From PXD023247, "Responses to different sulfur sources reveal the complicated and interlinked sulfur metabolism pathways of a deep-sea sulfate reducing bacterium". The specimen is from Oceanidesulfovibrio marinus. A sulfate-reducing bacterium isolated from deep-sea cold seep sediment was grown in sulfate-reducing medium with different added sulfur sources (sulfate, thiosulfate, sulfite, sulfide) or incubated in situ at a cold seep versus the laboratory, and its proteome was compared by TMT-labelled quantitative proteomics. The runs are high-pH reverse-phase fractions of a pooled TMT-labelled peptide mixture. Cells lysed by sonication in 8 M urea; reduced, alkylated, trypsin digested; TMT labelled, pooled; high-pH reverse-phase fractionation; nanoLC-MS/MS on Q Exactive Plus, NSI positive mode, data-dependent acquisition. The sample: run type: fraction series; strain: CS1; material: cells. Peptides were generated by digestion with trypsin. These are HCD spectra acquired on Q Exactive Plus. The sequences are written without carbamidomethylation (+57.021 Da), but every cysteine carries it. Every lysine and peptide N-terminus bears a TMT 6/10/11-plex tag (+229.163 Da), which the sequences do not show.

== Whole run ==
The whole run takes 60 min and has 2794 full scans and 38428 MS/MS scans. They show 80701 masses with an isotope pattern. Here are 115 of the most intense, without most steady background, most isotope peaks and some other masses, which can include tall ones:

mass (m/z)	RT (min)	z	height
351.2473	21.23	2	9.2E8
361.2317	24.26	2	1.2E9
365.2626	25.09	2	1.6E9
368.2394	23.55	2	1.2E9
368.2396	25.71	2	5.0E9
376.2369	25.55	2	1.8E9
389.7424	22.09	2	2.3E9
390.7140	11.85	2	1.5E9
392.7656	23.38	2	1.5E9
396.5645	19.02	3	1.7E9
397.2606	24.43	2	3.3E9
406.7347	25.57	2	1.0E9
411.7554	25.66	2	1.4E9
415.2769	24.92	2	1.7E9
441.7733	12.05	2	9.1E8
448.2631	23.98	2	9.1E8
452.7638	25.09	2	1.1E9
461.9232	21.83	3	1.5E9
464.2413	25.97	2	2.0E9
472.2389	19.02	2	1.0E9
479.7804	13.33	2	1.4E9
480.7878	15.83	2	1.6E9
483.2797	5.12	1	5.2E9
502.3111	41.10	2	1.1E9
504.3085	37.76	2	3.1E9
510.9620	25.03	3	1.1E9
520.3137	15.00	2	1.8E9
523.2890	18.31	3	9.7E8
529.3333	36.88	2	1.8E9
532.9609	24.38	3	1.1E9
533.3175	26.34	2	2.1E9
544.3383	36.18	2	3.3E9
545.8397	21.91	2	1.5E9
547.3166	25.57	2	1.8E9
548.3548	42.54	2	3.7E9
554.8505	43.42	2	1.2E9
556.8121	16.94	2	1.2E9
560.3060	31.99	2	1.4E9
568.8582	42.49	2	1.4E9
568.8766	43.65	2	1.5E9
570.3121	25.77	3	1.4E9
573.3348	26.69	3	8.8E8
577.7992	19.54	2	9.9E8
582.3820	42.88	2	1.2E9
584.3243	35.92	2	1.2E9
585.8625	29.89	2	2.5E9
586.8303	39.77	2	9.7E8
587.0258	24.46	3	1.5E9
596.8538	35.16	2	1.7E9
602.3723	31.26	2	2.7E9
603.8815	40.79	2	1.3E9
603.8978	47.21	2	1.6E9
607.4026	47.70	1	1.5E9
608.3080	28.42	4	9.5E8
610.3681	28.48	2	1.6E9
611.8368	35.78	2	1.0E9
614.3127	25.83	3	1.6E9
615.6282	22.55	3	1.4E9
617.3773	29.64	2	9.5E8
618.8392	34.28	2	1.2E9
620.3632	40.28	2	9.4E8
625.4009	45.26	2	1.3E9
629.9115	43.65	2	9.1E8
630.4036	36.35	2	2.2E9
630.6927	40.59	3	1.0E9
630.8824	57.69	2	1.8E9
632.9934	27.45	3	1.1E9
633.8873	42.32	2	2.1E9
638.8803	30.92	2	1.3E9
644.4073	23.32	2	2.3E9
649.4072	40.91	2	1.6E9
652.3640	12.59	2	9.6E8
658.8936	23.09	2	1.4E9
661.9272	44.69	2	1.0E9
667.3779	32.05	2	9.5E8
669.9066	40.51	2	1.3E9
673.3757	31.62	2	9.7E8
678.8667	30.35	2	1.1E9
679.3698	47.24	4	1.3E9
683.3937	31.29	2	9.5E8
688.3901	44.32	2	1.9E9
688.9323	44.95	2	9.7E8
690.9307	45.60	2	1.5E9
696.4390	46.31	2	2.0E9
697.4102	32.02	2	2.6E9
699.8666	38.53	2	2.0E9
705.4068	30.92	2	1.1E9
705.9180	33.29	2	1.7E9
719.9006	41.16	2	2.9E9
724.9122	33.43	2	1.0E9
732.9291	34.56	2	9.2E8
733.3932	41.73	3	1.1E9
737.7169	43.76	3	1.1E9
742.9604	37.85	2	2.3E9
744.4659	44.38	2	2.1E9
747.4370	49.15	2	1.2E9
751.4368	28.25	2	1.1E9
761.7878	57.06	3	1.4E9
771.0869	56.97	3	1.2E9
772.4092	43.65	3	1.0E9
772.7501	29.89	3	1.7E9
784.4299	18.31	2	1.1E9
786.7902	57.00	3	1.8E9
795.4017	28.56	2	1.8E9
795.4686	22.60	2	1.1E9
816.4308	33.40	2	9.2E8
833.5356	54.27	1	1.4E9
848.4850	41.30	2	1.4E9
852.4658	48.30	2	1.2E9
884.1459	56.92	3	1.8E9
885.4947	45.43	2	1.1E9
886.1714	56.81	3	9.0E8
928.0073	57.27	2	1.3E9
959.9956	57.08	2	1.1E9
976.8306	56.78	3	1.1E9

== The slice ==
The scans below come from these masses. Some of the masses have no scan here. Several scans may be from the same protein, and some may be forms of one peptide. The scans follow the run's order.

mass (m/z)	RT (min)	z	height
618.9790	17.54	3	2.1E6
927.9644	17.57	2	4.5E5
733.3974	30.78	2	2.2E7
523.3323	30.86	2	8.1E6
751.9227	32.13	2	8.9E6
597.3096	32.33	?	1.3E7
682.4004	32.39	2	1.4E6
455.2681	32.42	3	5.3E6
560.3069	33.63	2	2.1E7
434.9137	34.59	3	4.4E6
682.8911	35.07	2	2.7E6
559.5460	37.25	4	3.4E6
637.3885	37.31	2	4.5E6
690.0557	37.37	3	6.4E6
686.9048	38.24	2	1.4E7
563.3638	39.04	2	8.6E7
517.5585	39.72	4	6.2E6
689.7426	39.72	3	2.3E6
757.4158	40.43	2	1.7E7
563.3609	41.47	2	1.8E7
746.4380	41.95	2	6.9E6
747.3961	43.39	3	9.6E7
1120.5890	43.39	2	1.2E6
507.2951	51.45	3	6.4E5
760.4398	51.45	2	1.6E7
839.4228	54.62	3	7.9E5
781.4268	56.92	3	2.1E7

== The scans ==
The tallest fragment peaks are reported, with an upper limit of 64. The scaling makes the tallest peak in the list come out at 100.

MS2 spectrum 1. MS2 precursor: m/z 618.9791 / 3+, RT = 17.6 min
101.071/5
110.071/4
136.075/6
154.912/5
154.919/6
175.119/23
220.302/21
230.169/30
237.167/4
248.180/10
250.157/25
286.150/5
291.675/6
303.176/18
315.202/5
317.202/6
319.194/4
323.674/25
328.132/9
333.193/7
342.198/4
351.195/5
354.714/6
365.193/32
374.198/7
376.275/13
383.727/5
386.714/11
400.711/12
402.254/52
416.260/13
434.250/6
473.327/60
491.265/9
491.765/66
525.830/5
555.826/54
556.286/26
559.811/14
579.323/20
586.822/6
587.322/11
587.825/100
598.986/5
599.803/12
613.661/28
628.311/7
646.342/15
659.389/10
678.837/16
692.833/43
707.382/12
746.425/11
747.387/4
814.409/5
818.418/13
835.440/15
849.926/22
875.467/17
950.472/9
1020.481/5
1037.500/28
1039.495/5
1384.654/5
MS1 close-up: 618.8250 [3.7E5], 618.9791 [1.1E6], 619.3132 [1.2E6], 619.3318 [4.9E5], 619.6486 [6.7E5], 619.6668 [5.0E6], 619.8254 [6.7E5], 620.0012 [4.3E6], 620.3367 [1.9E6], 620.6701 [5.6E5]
Ranking:
* TAPM[+15.9949]TASDQQYIQR (very strong)
Fragment ions:
y1 +R: 175.119
y2 +Q: 303.176
y3 +I: 416.260
y4 +Y: 579.323
y5 +Q: 707.382
y6 +Q: 835.440
y7 +D: 950.472
y8 +S: 1037.500
b2 +TA: 402.254
b4 +PM[+15.9949]: 646.342
b5 +T: 747.387
b6 +A: 818.418
b8 +SD: 1020.481
y2-NH3: 286.150
Q immonium: 101.071
Y immonium: 136.075
intact tag: 230.169

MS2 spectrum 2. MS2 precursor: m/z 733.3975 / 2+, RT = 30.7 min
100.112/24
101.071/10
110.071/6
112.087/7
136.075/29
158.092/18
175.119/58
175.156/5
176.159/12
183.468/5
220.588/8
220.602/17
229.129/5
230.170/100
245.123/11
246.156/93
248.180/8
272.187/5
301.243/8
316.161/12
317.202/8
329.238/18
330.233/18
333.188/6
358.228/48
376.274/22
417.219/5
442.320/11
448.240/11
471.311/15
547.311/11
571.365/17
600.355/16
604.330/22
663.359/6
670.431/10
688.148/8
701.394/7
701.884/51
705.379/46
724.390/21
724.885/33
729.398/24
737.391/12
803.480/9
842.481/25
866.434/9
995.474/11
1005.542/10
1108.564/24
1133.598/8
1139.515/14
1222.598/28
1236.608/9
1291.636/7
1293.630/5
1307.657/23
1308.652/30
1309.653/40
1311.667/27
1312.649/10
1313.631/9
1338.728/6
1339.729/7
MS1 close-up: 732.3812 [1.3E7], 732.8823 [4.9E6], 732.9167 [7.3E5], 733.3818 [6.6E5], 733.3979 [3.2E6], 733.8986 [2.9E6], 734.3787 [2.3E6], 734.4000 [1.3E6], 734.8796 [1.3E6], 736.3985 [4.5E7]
Ranking:
* QLEELYQASR (very strong)
Fragment ions:
y1 +R: 175.119
y3 +AS: 333.188
y6 +LYQ: 737.391
y7 +E: 866.434
y8 +E: 995.474
y9 +L: 1108.564
b1 +Q: 358.228
b2 +L: 471.311
b3 +E: 600.355
b4 +E: 729.398
b5 +L: 842.481
b6 +Y: 1005.542
b7 +Q: 1133.598
y1-NH3: 158.092
y2-NH3: 245.123
y3-NH3: 316.161
a1: 330.233
precursor-H2O^2: 724.390
precursor-NH3^2: 724.885
Q immonium: 101.071
R-NH3 immonium: 112.087
Y immonium: 136.075
intact tag: 230.170
Looks chimeric with: VLEVGCGYDAR (2+, m/z 734.38): y2 246.156, b2 442.320, b3 571.365, b4 670.431, y10 1139.515, b9 1222.598, b10 1293.630

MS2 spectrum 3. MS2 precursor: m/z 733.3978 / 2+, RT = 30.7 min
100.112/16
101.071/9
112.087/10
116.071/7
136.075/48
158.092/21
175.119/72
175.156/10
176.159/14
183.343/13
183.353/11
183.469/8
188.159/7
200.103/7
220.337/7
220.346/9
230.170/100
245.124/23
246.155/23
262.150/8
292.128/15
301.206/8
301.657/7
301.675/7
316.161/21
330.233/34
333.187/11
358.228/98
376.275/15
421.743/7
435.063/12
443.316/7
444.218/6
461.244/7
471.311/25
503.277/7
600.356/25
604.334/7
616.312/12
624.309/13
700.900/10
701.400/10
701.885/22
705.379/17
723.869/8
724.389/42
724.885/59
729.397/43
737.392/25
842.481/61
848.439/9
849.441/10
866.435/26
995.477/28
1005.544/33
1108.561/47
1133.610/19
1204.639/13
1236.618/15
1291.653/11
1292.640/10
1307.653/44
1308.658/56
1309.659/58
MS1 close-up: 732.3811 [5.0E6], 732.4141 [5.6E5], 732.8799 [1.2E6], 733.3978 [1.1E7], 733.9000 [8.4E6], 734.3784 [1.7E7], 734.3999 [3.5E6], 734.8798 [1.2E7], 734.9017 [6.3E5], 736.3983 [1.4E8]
Same precursor as scan 2 and at about the same time. Shared peaks include that scan's b6, b7, y1, y3, y6, y7, y8 and y9.
Ranking:
* QLEELYQASR (very strong)
Fragment ions:
y1 +R: 175.119
y2 +S: 262.150
y3 +A: 333.187
y4 +Q: 461.244
y5 +Y: 624.309
y6 +L: 737.392
y7 +E: 866.435
y8 +E: 995.477
y9 +L: 1108.561
b1 +Q: 358.228
b2 +L: 471.311
b3 +E: 600.356
b4 +E: 729.397
b5 +L: 842.481
b6 +Y: 1005.544
b7 +Q: 1133.610
b8 +A: 1204.639
y1-NH3: 158.092
y2-NH3: 245.124
y3-NH3: 316.161
y4-NH3: 444.218
a1: 330.233
a2: 443.316
a4: 701.400
precursor-H2O^2: 724.389
precursor-NH3^2: 724.885
internal-QA: 200.103
internal-YQ: 292.128
Q immonium: 101.071
R-NH3 immonium: 112.087
Y immonium: 136.075
intact tag: 230.170

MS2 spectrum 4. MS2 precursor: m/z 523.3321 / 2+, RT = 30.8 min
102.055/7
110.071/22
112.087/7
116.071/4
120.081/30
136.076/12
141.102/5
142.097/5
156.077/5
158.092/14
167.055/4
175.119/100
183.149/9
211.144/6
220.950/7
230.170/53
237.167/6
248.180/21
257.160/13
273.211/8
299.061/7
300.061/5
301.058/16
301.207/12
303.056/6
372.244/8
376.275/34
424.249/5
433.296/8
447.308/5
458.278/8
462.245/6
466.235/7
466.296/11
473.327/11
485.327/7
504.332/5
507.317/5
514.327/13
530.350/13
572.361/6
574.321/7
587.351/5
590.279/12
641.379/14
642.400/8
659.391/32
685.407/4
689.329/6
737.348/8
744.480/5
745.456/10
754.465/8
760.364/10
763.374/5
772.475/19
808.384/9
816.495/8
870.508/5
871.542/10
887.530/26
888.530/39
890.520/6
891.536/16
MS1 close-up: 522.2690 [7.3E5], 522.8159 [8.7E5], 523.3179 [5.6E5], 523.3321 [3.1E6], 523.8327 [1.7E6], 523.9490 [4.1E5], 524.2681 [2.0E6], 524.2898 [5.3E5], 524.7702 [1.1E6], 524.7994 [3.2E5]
Ranking:
* AALSSIVR (very strong)
Fragment ions:
y1 +R: 175.119
y7: 745.456
b1 +A: 301.207
b2 +A: 372.244
b3 +L: 485.327
b4 +S: 572.361
b5 +S: 659.391
b6 +I: 772.475
b7 +V: 871.542
y1-NH3: 158.092
y2-NH3: 257.160
b5-H2O: 641.379
b6-H2O: 754.465
a1: 273.211
a6: 744.480
precursor-H2O^2: 514.327
R-NH3 immonium: 112.087
intact tag: 230.170
Looks chimeric with: EACFAVEGPK (3+, m/z 522.62): y1 376.275, y2 473.327, y3 530.350, b3 590.279, b4 737.348, b5 808.384

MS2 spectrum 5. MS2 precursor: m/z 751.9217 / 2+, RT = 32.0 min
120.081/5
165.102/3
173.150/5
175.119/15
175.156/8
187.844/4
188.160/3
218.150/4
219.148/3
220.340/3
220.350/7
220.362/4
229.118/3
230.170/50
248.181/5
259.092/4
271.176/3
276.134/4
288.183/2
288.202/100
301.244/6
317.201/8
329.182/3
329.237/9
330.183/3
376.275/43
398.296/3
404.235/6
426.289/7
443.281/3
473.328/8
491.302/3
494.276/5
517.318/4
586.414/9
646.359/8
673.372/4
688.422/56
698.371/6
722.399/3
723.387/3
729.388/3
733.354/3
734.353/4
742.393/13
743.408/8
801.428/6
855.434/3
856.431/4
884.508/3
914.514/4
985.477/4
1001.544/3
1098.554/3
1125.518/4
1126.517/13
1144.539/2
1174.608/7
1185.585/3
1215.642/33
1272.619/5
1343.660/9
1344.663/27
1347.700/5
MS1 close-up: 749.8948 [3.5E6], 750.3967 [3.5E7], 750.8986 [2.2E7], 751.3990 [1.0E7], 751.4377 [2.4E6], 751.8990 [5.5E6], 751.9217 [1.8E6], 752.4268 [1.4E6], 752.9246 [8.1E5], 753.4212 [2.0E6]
Ranking:
* VGGTEQISVDIR (very strong)
Fragment ions:
y1 +R: 175.119
y2 +I: 288.202
y11: 1174.608
b1 +V: 329.237
b3 +GG: 443.281
b5 +TE: 673.372
b6 +Q: 801.428
b7 +I: 914.514
b8 +S: 1001.544
b10 +VD: 1215.642
y2-NH3: 271.176
a1: 301.244
precursor-NH3^2: 743.408
internal-QIS: 329.182
intact tag: 230.170

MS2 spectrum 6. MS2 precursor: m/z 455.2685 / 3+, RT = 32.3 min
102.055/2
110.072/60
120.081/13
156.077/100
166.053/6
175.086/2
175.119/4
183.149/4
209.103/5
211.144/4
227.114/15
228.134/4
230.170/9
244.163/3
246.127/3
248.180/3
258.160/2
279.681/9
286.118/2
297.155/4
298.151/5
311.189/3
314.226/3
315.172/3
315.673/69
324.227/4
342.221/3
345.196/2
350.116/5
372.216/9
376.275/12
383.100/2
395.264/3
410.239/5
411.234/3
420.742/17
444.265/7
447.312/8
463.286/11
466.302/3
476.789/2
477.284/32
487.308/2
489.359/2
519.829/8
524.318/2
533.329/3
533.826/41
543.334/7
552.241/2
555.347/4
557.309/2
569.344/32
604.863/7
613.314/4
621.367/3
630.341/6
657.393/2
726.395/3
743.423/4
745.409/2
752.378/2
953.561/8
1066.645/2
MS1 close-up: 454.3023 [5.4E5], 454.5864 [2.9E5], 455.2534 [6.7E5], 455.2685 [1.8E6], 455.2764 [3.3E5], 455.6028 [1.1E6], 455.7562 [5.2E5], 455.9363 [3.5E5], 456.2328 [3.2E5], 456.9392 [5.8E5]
Ranking:
* REDIPLLAAH (very strong)
Fragment ions:
y1 +H: 156.077
y2 +A: 227.114
y3 +A: 298.151
y4 +L: 411.234
y5 +L: 524.318
y6 +P: 621.367
y6^2: 311.189
b2^2 +RE: 258.160
b3 +D: 630.341
b3^2: 315.673
b4 +I: 743.423
b4^2: 372.216
b5^2 +P: 420.742
b6 +L: 953.561
b6^2: 477.284
b7 +L: 1066.645
b7^2: 533.826
b8^2 +A: 569.344
b9^2 +A: 604.863
y2-H2O: 209.103
b3-NH3: 613.314
b4-NH3: 726.395
internal-IP-CO: 183.149
internal-IP: 211.144
internal-IPL: 324.227
internal-PLLA: 395.264
internal-PLLAA: 466.302
E immonium: 102.055
H immonium: 110.072
intact tag: 230.170

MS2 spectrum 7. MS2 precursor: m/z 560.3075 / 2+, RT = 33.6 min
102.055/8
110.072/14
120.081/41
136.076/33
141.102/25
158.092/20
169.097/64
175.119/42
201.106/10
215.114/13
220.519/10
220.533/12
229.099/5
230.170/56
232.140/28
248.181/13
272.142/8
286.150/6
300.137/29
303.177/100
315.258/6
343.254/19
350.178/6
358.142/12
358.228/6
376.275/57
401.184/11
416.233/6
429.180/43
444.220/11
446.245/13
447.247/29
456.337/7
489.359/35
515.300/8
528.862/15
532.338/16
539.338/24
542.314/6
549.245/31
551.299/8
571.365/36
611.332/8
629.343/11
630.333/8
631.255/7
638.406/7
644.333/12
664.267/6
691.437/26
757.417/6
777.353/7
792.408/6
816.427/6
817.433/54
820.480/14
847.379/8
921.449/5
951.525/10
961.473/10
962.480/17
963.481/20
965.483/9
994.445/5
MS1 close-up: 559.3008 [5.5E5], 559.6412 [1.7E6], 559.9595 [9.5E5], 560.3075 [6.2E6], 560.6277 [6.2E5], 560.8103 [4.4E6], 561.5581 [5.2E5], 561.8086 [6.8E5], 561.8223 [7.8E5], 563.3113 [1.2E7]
Ranking:
* LLDMDAGR (very strong)
Fragment ions:
y1 +R: 175.119
y2 +G: 232.140
y3 +A: 303.177
y5 +MD: 549.245
y6 +D: 664.267
y7 +L: 777.353
b1 +L: 343.254
b2 +L: 456.337
b3 +D: 571.365
b5 +MD: 817.433
y1-NH3: 158.092
y2-NH3: 215.114
y3-NH3: 286.150
a1: 315.258
precursor-H2O^2: 551.299
intact tag: 230.170

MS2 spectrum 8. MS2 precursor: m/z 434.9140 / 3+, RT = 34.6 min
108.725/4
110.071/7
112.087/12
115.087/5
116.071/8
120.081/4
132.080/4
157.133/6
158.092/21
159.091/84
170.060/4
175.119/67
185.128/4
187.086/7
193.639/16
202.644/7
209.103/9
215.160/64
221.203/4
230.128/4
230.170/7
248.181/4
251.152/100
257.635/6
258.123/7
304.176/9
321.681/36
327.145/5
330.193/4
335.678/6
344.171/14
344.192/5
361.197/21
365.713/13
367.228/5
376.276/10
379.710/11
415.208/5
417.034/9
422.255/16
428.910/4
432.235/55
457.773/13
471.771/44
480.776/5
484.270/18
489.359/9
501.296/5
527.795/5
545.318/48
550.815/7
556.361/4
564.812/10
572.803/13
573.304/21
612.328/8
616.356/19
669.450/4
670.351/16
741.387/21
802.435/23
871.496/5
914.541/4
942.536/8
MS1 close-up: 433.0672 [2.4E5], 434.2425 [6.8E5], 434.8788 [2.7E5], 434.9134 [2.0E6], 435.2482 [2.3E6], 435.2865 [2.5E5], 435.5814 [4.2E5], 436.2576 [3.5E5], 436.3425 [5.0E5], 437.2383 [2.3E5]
Ranking:
* RDWALAWR (very strong)
Fragment ions:
y1 +R: 175.119
y2 +W: 361.197
y3 +A: 432.235
y4 +L: 545.318
y5 +A: 616.356
y6 +W: 802.435
b1^2 +R: 193.639
b2 +D: 501.296
b2^2: 251.152
b3^2 +W: 344.192
b4^2 +A: 379.710
b5 +L: 871.496
b6 +A: 942.536
b6^2: 471.771
b7^2 +W: 564.812
y1-NH3: 158.092
y2-NH3: 344.171
y3-NH3: 415.208
b2-NH3: 484.270
b3-NH3: 670.351
b3-NH3^2: 335.678
b4-NH3: 741.387
a6: 914.541
precursor-H2O^3: 428.910
internal-AL-CO: 157.133
internal-AL: 185.128
internal-WA-CO: 230.128
internal-WA: 258.123
R-NH3 immonium: 112.087
W immonium: 159.091
intact tag: 230.170

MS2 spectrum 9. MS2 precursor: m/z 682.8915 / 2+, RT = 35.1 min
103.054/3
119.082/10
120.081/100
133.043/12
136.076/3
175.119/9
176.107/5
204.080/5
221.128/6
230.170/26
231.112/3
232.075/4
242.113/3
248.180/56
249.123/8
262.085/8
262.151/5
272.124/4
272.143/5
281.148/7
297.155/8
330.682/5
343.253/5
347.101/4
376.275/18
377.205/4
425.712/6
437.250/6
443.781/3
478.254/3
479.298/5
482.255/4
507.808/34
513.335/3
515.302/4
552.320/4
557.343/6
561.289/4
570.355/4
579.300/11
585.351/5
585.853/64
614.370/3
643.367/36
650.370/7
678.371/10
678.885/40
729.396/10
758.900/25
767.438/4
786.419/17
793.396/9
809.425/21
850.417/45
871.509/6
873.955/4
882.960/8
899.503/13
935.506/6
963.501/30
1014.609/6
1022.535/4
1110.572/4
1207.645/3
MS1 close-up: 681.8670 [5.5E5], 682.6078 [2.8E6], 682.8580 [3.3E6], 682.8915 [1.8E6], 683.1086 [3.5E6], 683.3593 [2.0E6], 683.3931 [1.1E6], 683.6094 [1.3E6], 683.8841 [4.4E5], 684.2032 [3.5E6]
Ranking:
* ILAAASGDYVR (weak)
Fragment ions:
y1 +R: 175.119
y3 +YV: 437.250
y10: 1022.535
b1 +I: 343.253
Y immonium: 136.076
intact tag: 230.170

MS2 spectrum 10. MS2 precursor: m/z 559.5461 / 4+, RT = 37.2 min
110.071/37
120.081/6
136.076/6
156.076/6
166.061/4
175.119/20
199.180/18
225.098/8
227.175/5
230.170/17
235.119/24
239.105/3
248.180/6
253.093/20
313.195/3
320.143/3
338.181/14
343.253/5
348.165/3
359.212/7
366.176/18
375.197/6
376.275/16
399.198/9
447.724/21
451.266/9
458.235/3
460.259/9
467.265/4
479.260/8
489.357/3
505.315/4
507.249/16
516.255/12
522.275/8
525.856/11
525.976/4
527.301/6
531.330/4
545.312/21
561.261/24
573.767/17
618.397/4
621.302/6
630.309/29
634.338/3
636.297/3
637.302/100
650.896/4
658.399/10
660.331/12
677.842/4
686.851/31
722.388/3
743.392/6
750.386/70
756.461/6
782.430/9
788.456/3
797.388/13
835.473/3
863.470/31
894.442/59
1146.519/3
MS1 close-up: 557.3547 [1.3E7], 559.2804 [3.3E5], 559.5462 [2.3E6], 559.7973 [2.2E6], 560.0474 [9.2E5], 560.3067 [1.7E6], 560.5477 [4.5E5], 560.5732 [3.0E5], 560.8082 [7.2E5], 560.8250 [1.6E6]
Ranking:
* EYDLLIIDHPHVGEAER (very strong)
Fragment ions:
y1 +R: 175.119
y3 +AE: 375.197
y5 +GE: 561.261
y6 +V: 660.331
y7 +H: 797.388
y7^2: 399.198
y8 +P: 894.442
y8^2: 447.724
y9^2 +H: 516.255
y10 +D: 1146.519
y10^2: 573.767
y11^2 +I: 630.309
y12^2 +I: 686.851
y12^3: 458.235
y13^2 +L: 743.392
b1 +E: 359.212
b2 +Y: 522.275
b3 +D: 637.302
b4 +L: 750.386
b5 +L: 863.470
y9-H2O^2: 507.249
y11-H2O^2: 621.302
y12-H2O^2: 677.842
a4: 722.388
a5: 835.473
internal-LL-CO: 199.180
internal-DH-CO: 225.098
internal-LL: 227.175
internal-HP: 235.119
internal-DH: 253.093
internal-IDH: 366.176
internal-IIDH: 479.260
H immonium: 110.071
Y immonium: 136.076
intact tag: 230.170

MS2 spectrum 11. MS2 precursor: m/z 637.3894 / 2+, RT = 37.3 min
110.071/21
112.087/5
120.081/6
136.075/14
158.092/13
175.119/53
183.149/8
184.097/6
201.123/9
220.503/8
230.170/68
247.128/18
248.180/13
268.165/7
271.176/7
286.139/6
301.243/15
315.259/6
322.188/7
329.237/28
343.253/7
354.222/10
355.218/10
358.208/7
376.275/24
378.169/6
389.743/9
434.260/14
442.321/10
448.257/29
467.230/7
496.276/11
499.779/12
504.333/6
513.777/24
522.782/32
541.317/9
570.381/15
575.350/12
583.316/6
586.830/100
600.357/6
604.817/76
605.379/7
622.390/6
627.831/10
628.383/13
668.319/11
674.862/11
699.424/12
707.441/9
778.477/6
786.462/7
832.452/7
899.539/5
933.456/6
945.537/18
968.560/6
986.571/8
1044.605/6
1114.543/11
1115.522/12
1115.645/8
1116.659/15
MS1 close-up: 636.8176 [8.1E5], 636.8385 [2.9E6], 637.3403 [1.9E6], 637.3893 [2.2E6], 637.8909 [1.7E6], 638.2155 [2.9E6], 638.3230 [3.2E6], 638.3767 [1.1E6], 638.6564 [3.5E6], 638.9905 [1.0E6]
Ranking:
* VLQESLSLR (very strong)
Fragment ions:
y1 +R: 175.119
y5: 575.350
y7 +QE: 832.452
y8 +L: 945.537
b1 +V: 329.237
b2 +L: 442.321
b3 +Q: 570.381
b4 +E: 699.424
b5 +S: 786.462
b6 +L: 899.539
b7 +S: 986.571
y1-NH3: 158.092
y2-NH3: 271.176
y3-NH3: 358.208
b7-H2O: 968.560
a1: 301.243
precursor-H2O^2: 628.383
R-NH3 immonium: 112.087
intact tag: 230.170

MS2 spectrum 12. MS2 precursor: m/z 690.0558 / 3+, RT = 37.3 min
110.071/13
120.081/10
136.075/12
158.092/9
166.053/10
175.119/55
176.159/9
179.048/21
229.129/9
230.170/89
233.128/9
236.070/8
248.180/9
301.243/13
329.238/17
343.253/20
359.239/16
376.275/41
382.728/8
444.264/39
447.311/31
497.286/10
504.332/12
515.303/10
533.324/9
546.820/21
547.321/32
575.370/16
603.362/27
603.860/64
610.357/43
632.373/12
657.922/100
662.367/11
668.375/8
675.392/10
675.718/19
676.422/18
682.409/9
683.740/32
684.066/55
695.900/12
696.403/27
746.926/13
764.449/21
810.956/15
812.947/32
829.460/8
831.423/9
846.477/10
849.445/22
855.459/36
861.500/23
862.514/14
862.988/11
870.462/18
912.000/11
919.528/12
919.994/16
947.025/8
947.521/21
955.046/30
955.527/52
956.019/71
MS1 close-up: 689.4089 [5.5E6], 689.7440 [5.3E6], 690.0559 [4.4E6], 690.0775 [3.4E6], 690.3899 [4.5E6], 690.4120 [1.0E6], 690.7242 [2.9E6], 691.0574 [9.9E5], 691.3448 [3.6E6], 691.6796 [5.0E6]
Ranking:
* VDAFAEKPTYELAR (very strong)
Fragment ions:
y1 +R: 175.119
y3 +LA: 359.239
y7: 849.445
y8^2 +K: 603.860
y9^2 +E: 668.375
y12^2 +AFA: 812.947
y13^2 +D: 870.462
b1 +V: 329.238
b2 +D: 444.264
b3 +A: 515.303
b4 +F: 662.367
b7^2 +AEK: 610.357
b11^2: 855.459
b12^2 +L: 912.000
b13^2 +A: 947.521
y1-NH3: 158.092
y2-NH3: 229.129
b3-H2O: 497.286
a1: 301.243
F immonium: 120.081
Y immonium: 136.075
intact tag: 230.170

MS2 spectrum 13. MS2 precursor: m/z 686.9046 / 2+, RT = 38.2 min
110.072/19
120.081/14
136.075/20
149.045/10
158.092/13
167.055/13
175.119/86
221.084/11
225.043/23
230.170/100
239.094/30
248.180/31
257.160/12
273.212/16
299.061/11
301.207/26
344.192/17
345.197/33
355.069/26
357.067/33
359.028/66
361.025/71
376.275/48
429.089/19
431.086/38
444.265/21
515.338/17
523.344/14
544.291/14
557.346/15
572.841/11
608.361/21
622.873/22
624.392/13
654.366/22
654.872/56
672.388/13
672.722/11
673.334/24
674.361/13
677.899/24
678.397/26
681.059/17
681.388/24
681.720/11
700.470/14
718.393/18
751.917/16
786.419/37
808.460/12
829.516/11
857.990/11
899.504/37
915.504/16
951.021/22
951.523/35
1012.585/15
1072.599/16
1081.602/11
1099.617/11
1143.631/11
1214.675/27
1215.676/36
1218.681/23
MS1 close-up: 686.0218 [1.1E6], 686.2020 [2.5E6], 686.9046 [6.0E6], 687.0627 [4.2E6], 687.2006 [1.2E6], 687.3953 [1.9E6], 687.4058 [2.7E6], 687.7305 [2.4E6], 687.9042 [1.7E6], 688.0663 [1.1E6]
Ranking:
* ANEELLLSVR (very strong)
Fragment ions:
y1 +R: 175.119
y6: 700.470
y7 +E: 829.516
y9 +NE: 1072.599
b1 +A: 301.207
b3 +NE: 544.291
b4 +E: 673.334
b5 +L: 786.419
b6 +L: 899.504
b7 +L: 1012.585
b8 +S: 1099.617
y1-NH3: 158.092
y2-NH3: 257.160
y3-NH3: 344.192
b8-H2O: 1081.602
a1: 273.212
precursor-H2O^2: 677.899
intact tag: 230.170
precursor-H2O^2 M+1: 678.397

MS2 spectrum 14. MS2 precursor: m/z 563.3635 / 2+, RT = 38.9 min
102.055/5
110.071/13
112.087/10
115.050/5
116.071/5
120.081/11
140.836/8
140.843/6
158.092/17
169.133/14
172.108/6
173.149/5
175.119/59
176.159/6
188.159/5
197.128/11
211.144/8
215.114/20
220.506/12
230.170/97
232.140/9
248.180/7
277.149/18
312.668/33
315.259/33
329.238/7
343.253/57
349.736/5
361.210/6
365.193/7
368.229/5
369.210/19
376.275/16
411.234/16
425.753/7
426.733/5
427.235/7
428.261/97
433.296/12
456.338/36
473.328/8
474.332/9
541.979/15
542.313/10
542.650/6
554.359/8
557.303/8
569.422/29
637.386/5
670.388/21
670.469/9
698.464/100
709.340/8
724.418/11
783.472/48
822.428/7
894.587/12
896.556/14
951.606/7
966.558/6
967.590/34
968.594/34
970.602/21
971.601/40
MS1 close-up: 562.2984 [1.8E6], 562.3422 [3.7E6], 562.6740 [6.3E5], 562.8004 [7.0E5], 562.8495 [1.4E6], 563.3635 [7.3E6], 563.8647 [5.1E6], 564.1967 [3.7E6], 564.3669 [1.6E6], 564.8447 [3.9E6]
Ranking:
* IILEPVGR (very strong)
Fragment ions:
y1 +R: 175.119
y2 +G: 232.140
y4 +PV: 428.261
y5 +E: 557.303
y6 +L: 670.388
y7 +I: 783.472
b1 +I: 343.253
b2 +I: 456.338
b3 +L: 569.422
b4 +E: 698.464
b6 +PV: 894.587
b7 +G: 951.606
y1-NH3: 158.092
y2-NH3: 215.114
y4-NH3: 411.234
a1: 315.259
a4: 670.469
precursor-H2O^2: 554.359
internal-PV-CO: 169.133
internal-PV: 197.128
E immonium: 102.055
R-NH3 immonium: 112.087
intact tag: 230.170

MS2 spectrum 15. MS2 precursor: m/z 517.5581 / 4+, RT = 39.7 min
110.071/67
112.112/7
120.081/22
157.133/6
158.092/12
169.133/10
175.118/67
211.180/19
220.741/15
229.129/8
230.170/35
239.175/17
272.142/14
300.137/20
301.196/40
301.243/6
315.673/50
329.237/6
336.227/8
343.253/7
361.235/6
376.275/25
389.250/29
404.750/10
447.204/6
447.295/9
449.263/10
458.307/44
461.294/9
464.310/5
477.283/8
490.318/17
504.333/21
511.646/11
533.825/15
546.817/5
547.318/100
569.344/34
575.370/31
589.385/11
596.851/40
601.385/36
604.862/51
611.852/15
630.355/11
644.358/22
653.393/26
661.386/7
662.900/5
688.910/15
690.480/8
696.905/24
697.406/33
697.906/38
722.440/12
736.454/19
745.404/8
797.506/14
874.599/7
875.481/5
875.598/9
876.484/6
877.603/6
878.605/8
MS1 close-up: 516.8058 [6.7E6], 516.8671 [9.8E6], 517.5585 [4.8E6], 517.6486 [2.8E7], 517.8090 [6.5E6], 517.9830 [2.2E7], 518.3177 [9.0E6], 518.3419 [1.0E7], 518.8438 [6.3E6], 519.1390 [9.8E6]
Against scan 6, the neutral mass is about 703.42 Da heavier. Recurring here: that scan's b3^2, b6^2, b7^2, b8^2 and b9^2. Moved by the same mass, divided by the ion's charge: scan 6's y6^2 to 662.900 (y10^2 here).
Ranking:
* REDIPLLAAHFAQK (very strong)
Fragment ions:
y1 +K: 376.275
y2 +Q: 504.333
y3 +A: 575.370
y4 +F: 722.440
y10^2: 662.900
b3^2 +RED: 315.673
b6^2 +IPL: 477.283
b7^2 +L: 533.825
b8^2 +A: 569.344
b9^2 +A: 604.862
b10^3 +H: 449.263
H immonium: 110.071
F immonium: 120.081
intact tag: 230.170

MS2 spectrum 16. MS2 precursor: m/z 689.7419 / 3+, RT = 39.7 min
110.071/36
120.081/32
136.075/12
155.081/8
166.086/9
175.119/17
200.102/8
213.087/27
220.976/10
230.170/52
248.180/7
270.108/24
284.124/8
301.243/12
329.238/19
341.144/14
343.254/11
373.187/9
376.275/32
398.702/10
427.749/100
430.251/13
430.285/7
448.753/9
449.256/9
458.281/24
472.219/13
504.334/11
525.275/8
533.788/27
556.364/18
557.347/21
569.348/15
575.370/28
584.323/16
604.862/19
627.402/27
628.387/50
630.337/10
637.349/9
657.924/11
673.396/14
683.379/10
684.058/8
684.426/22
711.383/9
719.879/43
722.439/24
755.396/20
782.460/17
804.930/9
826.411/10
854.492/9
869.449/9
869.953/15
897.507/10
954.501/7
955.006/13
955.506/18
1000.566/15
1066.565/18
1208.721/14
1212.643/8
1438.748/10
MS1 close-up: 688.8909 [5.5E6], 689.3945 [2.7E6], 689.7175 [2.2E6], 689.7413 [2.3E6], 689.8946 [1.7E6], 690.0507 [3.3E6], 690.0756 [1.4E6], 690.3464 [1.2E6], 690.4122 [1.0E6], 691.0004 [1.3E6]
Same neutral mass as scan 15, at another charge and at about the same time. Shared peaks include that scan's b8^2, b9^2, y1, y2, y3 and y4.
Ranking:
* REDIPLLAAHFAQK (very strong)
Fragment ions:
y1 +K: 376.275
y2 +Q: 504.334
y3 +A: 575.370
y4 +F: 722.439
y5^2 +H: 430.251
b3 +RED: 630.337
b8^2: 569.348
b9 +A: 1208.721
b9^2: 604.862
b10^2 +H: 673.396
precursor-NH3^3: 684.058
H immonium: 110.071
F immonium: 120.081
intact tag: 230.170

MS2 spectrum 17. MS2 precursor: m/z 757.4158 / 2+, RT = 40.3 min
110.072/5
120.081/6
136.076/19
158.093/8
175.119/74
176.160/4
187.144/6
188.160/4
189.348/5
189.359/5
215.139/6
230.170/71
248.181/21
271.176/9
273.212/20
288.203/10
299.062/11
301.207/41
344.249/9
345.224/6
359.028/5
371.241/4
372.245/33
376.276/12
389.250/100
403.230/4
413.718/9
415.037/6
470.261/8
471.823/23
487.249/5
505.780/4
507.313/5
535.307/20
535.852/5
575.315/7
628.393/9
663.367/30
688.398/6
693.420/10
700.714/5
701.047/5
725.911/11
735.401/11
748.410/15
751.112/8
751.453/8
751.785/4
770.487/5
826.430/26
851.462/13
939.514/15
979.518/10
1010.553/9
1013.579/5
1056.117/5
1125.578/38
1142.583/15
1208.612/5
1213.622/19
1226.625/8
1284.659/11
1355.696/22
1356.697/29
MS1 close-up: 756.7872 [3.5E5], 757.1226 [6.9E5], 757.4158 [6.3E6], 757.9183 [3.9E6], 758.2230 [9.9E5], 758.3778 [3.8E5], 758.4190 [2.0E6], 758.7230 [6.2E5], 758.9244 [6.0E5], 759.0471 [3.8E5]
Ranking:
* AAYQYLADTIR (very strong)
Fragment ions:
y1 +R: 175.119
y2 +I: 288.203
y3 +T: 389.250
y5 +AD: 575.315
y6 +L: 688.398
y7 +Y: 851.462
y8 +Q: 979.518
y9 +Y: 1142.583
y10 +A: 1213.622
b1 +A: 301.207
b2 +A: 372.245
b3 +Y: 535.307
b4 +Q: 663.367
b5 +Y: 826.430
b6 +L: 939.514
b7 +A: 1010.553
b8 +D: 1125.578
b9 +T: 1226.625
y1-NH3: 158.093
y2-NH3: 271.176
y3-H2O: 371.241
y4-NH3: 487.249
b9-H2O: 1208.612
a1: 273.212
a2: 344.249
a3: 507.313
precursor-H2O^2: 748.410
internal-TI-CO: 187.144
internal-TI: 215.139
Y immonium: 136.076
intact tag: 230.170

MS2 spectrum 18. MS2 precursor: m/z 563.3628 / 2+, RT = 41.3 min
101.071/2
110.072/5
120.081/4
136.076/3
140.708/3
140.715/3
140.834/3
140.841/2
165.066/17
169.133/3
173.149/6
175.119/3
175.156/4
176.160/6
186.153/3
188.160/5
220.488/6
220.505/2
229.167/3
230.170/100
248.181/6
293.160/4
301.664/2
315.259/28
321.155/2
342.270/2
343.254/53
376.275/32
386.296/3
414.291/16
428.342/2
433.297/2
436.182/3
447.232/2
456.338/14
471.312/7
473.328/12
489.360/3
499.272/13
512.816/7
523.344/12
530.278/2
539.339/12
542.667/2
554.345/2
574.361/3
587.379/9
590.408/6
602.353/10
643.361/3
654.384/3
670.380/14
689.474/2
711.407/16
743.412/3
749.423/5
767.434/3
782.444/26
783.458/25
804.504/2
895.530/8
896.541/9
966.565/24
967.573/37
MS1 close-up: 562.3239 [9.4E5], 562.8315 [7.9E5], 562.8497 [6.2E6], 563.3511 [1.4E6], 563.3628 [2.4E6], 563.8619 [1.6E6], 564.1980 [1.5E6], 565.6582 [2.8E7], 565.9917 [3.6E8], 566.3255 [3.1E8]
The same precursor as scan 14, but 2 min later. The peaks in common include scan 14's b1, b2 and y1.
Ranking:
* IILEPVGR (strong)
Fragment ions:
y1 +R: 175.119
b1 +I: 343.254
b2 +I: 456.338
a1: 315.259
a2: 428.342
intact tag: 230.170

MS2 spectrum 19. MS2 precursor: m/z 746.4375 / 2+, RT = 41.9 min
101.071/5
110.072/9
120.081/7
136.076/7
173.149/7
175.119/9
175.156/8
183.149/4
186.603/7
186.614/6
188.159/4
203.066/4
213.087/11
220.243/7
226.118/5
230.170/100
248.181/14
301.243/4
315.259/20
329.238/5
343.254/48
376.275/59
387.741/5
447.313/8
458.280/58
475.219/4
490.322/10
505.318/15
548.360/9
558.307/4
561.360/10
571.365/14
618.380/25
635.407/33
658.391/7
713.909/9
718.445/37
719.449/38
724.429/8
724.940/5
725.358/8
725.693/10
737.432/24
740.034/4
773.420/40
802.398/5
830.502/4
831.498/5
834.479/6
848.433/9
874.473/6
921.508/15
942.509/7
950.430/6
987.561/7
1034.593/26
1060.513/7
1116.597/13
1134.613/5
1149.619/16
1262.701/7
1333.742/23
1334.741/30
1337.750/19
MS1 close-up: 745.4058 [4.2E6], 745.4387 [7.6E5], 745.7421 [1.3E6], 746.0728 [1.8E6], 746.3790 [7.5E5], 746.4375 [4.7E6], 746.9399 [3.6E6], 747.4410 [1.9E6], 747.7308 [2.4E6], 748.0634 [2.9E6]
Ranking:
* LDLSDTLEK (very strong)
Fragment ions:
y1 +K: 376.275
y2 +E: 505.318
y4 +TL: 719.449
y5 +D: 834.479
y6 +S: 921.508
y7 +L: 1034.593
y8 +D: 1149.619
b1 +L: 343.254
b2 +D: 458.280
b3 +L: 571.365
b4 +S: 658.391
b5 +D: 773.420
b6 +T: 874.473
b7 +L: 987.561
b8 +E: 1116.597
a1: 315.259
precursor-H2O^2: 737.432
internal-SD: 203.066
intact tag: 230.170

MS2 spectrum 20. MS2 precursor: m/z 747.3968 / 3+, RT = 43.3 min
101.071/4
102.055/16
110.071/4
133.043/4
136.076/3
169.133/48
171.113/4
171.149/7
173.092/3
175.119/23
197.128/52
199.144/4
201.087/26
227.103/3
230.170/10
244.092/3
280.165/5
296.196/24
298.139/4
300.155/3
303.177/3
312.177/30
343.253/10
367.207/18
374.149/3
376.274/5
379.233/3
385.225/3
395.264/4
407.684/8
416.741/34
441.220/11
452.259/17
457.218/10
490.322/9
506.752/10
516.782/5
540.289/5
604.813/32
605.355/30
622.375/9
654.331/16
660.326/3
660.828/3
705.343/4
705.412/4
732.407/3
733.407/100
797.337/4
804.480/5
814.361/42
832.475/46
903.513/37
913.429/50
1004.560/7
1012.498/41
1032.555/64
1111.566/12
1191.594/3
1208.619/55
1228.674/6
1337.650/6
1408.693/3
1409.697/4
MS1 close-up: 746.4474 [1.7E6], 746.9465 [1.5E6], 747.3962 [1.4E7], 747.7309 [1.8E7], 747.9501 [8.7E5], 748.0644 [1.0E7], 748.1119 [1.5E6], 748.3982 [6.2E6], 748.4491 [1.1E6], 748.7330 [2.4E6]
Ranking:
* LFDQVAEPVVVCNVEHR (very strong)
Fragment ions:
y1 +R: 175.119
y2 +H: 312.177
y3 +E: 441.220
y4 +V: 540.289
y5 +N: 654.331
y6 +C: 814.361
y6^2: 407.684
y7 +V: 913.429
y7^2: 457.218
y8 +V: 1012.498
y8^2: 506.752
y9 +V: 1111.566
y10 +P: 1208.619
y10^2: 604.813
y11 +E: 1337.650
y12 +A: 1408.693
b1 +L: 343.253
b2 +F: 490.322
b4 +DQ: 733.407
b5 +V: 832.475
b6 +A: 903.513
b7 +E: 1032.555
b9 +PV: 1228.674
y6-NH3: 797.337
y10-NH3: 1191.594
y11-H2O^2: 660.326
a4: 705.412
a5: 804.480
a7: 1004.560
internal-PV-CO: 169.133
internal-VA: 171.113
internal-VV-CO: 171.149
internal-AE-CO: 173.092
internal-PV: 197.128
internal-VV: 199.144
internal-AE: 201.087
internal-EP: 227.103
internal-DQ: 244.092
internal-PVV: 296.196
internal-AEP: 298.139
internal-VAE: 300.155
internal-VCN: 374.149
internal-PVVV: 395.264
Q immonium: 101.071
E immonium: 102.055
H immonium: 110.071
C(cam) immonium: 133.043
intact tag: 230.170
y11-H2O^2 M+1: 660.828
y12 M+1: 1409.697

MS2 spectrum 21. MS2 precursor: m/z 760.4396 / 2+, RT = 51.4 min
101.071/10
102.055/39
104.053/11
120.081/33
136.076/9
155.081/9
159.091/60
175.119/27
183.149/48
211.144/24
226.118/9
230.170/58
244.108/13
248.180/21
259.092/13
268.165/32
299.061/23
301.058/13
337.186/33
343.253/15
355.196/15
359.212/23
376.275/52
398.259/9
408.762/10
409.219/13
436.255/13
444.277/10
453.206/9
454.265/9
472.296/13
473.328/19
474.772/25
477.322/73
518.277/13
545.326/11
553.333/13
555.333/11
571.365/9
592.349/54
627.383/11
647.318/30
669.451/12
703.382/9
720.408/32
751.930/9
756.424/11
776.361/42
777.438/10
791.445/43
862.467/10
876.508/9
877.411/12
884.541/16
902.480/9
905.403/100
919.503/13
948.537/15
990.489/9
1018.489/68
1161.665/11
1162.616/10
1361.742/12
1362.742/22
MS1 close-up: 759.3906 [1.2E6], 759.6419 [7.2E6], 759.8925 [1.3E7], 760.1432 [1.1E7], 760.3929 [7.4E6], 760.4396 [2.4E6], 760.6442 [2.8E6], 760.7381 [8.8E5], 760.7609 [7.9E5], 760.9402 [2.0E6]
Ranking:
* EIVQGLLEFSR (strong)
Fragment ions:
y1 +R: 175.119
y3 +FS: 409.219
y10: 1161.665
b1 +E: 359.212
b2 +I: 472.296
b3 +V: 571.365
precursor-NH3^2: 751.930
Q immonium: 101.071
E immonium: 102.055
F immonium: 120.081
intact tag: 230.170
Looks chimeric with: SSGGEEELPIGSVVMATGWQAQDTK (4+, m/z 759.64): y1 376.275, y2 477.322, b4 518.277, y3 592.349, b5 647.318, y4 720.408, b6 776.361, y5 791.445, b7 905.403, y6 919.503, b8 1018.489

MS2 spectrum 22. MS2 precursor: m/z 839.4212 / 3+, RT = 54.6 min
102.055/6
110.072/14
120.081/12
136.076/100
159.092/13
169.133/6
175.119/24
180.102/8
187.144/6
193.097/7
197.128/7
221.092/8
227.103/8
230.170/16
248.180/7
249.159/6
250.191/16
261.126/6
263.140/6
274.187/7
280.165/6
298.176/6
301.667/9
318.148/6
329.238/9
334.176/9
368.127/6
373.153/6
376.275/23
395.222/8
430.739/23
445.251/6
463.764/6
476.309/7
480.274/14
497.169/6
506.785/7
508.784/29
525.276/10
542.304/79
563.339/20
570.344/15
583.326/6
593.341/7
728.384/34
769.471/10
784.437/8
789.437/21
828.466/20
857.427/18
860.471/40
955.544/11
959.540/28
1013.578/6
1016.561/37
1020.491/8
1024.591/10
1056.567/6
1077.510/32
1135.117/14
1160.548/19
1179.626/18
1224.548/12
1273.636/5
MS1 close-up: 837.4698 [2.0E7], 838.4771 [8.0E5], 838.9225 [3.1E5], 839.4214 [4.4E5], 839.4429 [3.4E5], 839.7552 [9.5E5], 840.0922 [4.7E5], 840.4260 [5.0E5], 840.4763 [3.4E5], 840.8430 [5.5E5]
Ranking:
* VFSPEAVGYLM[+15.9949]GYEWPGNVR (very strong)
Fragment ions:
y1 +R: 175.119
y2 +V: 274.187
y4 +GN: 445.251
y5 +P: 542.304
y6 +W: 728.384
y7 +E: 857.427
y8 +Y: 1020.491
y9 +G: 1077.510
y10 +M[+15.9949]: 1224.548
b1 +V: 329.238
b2 +F: 476.309
b3 +S: 563.339
b5 +PE: 789.437
b6 +A: 860.471
b7 +V: 959.540
b8 +G: 1016.561
b9 +Y: 1179.626
y5-NH3: 525.276
y5-NH3^2: 263.140
y10-CH4SO: 1160.548
y11-CH4SO: 1273.636
internal-GY-CO: 193.097
internal-GY: 221.092
internal-PE: 227.103
internal-LM[+15.9949]: 261.126
internal-LM[+15.9949]G: 318.148
internal-GYL: 334.176
internal-M[+15.9949]GY: 368.127
internal-M[+15.9949]GYE: 497.169
E immonium: 102.055
F immonium: 120.081
Y immonium: 136.076
W immonium: 159.092
intact tag: 230.170

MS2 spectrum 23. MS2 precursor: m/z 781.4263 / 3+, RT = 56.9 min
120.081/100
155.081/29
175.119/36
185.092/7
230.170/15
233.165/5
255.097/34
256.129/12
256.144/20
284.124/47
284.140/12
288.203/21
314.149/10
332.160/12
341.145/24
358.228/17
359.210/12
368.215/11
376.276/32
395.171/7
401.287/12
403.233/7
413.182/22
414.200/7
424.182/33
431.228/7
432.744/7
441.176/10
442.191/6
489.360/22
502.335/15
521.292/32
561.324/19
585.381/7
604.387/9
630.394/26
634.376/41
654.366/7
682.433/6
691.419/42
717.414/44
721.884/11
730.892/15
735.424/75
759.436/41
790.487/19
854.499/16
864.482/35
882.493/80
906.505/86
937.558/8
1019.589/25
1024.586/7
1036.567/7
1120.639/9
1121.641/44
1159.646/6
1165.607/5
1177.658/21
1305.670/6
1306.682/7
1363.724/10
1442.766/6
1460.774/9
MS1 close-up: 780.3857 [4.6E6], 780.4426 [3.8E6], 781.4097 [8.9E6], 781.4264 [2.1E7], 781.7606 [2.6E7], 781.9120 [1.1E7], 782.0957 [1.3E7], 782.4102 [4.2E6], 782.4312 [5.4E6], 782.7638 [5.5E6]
Ranking:
* QYITFPGEGTLFEQTLLR (very strong)
Fragment ions:
y1 +R: 175.119
y2 +L: 288.203
y3 +L: 401.287
y4 +T: 502.335
y5 +Q: 630.394
y6 +E: 759.436
y7 +F: 906.505
y8 +L: 1019.589
y9 +T: 1120.639
y10 +G: 1177.658
y12 +GE: 1363.724
y13 +P: 1460.774
y13^2: 730.892
b1 +Q: 358.228
b2 +Y: 521.292
b3 +I: 634.376
b4 +T: 735.424
b5 +F: 882.493
b7 +PG: 1036.567
b8 +E: 1165.607
y10-H2O: 1159.646
y13-H2O: 1442.766
y13-H2O^2: 721.884
b4-H2O: 717.414
b5-H2O: 864.482
b10-H2O: 1305.670
a5: 854.499
internal-PG: 155.081
internal-PGE: 284.124
internal-PGEG: 341.145
internal-PGEGT: 442.191
F immonium: 120.081
intact tag: 230.170
b10-H2O M+1: 1306.682

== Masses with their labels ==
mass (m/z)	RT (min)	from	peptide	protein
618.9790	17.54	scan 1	TAPM[+15.9949]TASDQQYIQR	prmA
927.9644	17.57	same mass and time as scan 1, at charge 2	TAPM[+15.9949]TASDQQYIQR	prmA
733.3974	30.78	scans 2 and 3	QLEELYQASR	Extracellular solute-binding protein (A0ABX6NAG5)
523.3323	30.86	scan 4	AALSSIVR	Glycosyltransferase family 4 protein (A0ABX6NBI4)
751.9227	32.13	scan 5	VGGTEQISVDIR	Sigma-54-dependent Fis family transcriptional regulator (A0A6P1ZKP6)
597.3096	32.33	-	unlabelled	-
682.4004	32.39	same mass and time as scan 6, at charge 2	REDIPLLAAH	Sigma-54-dependent Fis family transcriptional regulator (A0A6P1ZKP6)
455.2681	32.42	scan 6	REDIPLLAAH	Sigma-54-dependent Fis family transcriptional regulator (A0A6P1ZKP6)
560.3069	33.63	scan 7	LLDMDAGR	Extracellular solute-binding protein (A0ABX6NAG5)
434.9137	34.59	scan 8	RDWALAWR	prmA
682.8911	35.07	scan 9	ILAAASGDYVR (only a guess)	Glycosyltransferase family 4 protein (A0ABX6NBI4), if the peptide is right
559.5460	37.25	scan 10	EYDLLIIDHPHVGEAER	Extracellular solute-binding protein (A0ABX6NAG5)
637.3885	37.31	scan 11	VLQESLSLR	Sigma-54-dependent Fis family transcriptional regulator (A0A6P1ZKP6)
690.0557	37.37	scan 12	VDAFAEKPTYELAR	mannose-1-phosphate guanylyltransferase (A0ABX6NGU3)
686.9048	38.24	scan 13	ANEELLLSVR	Sigma-54-dependent Fis family transcriptional regulator (A0A6P1ZKP6)
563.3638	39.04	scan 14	IILEPVGR	mannose-1-phosphate guanylyltransferase (A0ABX6NGU3)
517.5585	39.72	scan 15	REDIPLLAAHFAQK	Sigma-54-dependent Fis family transcriptional regulator (A0A6P1ZKP6)
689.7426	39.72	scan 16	REDIPLLAAHFAQK	Sigma-54-dependent Fis family transcriptional regulator (A0A6P1ZKP6)
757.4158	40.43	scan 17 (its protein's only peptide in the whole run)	AAYQYLADTIR	menG (rests on one peptide)
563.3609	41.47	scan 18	IILEPVGR	mannose-1-phosphate guanylyltransferase (A0ABX6NGU3)
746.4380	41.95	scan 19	LDLSDTLEK	Sigma-54-dependent Fis family transcriptional regulator (A0A6P1ZKP6)
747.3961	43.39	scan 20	LFDQVAEPVVVCNVEHR	mannose-1-phosphate guanylyltransferase (A0ABX6NGU3)
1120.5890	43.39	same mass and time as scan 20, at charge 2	LFDQVAEPVVVCNVEHR	mannose-1-phosphate guanylyltransferase (A0ABX6NGU3)
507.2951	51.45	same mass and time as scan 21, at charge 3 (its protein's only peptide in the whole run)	EIVQGLLEFSR	histidine kinase (A0A6P1ZDD7) (rests on one peptide)
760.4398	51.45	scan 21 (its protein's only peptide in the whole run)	EIVQGLLEFSR	histidine kinase (A0A6P1ZDD7) (rests on one peptide)
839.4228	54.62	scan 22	VFSPEAVGYLM[+15.9949]GYEWPGNVR	Sigma-54-dependent Fis family transcriptional regulator (A0A6P1ZKP6)
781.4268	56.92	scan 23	QYITFPGEGTLFEQTLLR	mannose-1-phosphate guanylyltransferase (A0ABX6NGU3)

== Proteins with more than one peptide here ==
- Scans 1 and 8: 2 peptides of Ribosomal protein L11 methyltransferase (prmA, A0ABX6ND59). These scans cover residues 6-19 and 90-97 of its 339 residues.
- Scans 2, 3, 7 and 10: 3 peptides of Extracellular solute-binding protein (E8L03_00970, A0ABX6NAG5). These scans cover residues 60-76, 182-189 and 370-379 of its 388 residues.
- Scans 5, 6, 11, 13, 15, 16, 19 and 22: 7 peptides of Sigma-54-dependent Fis family transcriptional regulator (DQK91_04285, A0A6P1ZKP6). These scans cover residues 106-115, 129-137, 267-278, 318-331, 342-361 and 406-414 of its 458 residues.
- Scans 12, 14, 18, 20 and 23: 4 peptides of mannose-1-phosphate guanylyltransferase (E8L03_12975, A0ABX6NGU3). These scans cover residues 26-43, 46-62, 78-85 and 164-177 of its 469 residues.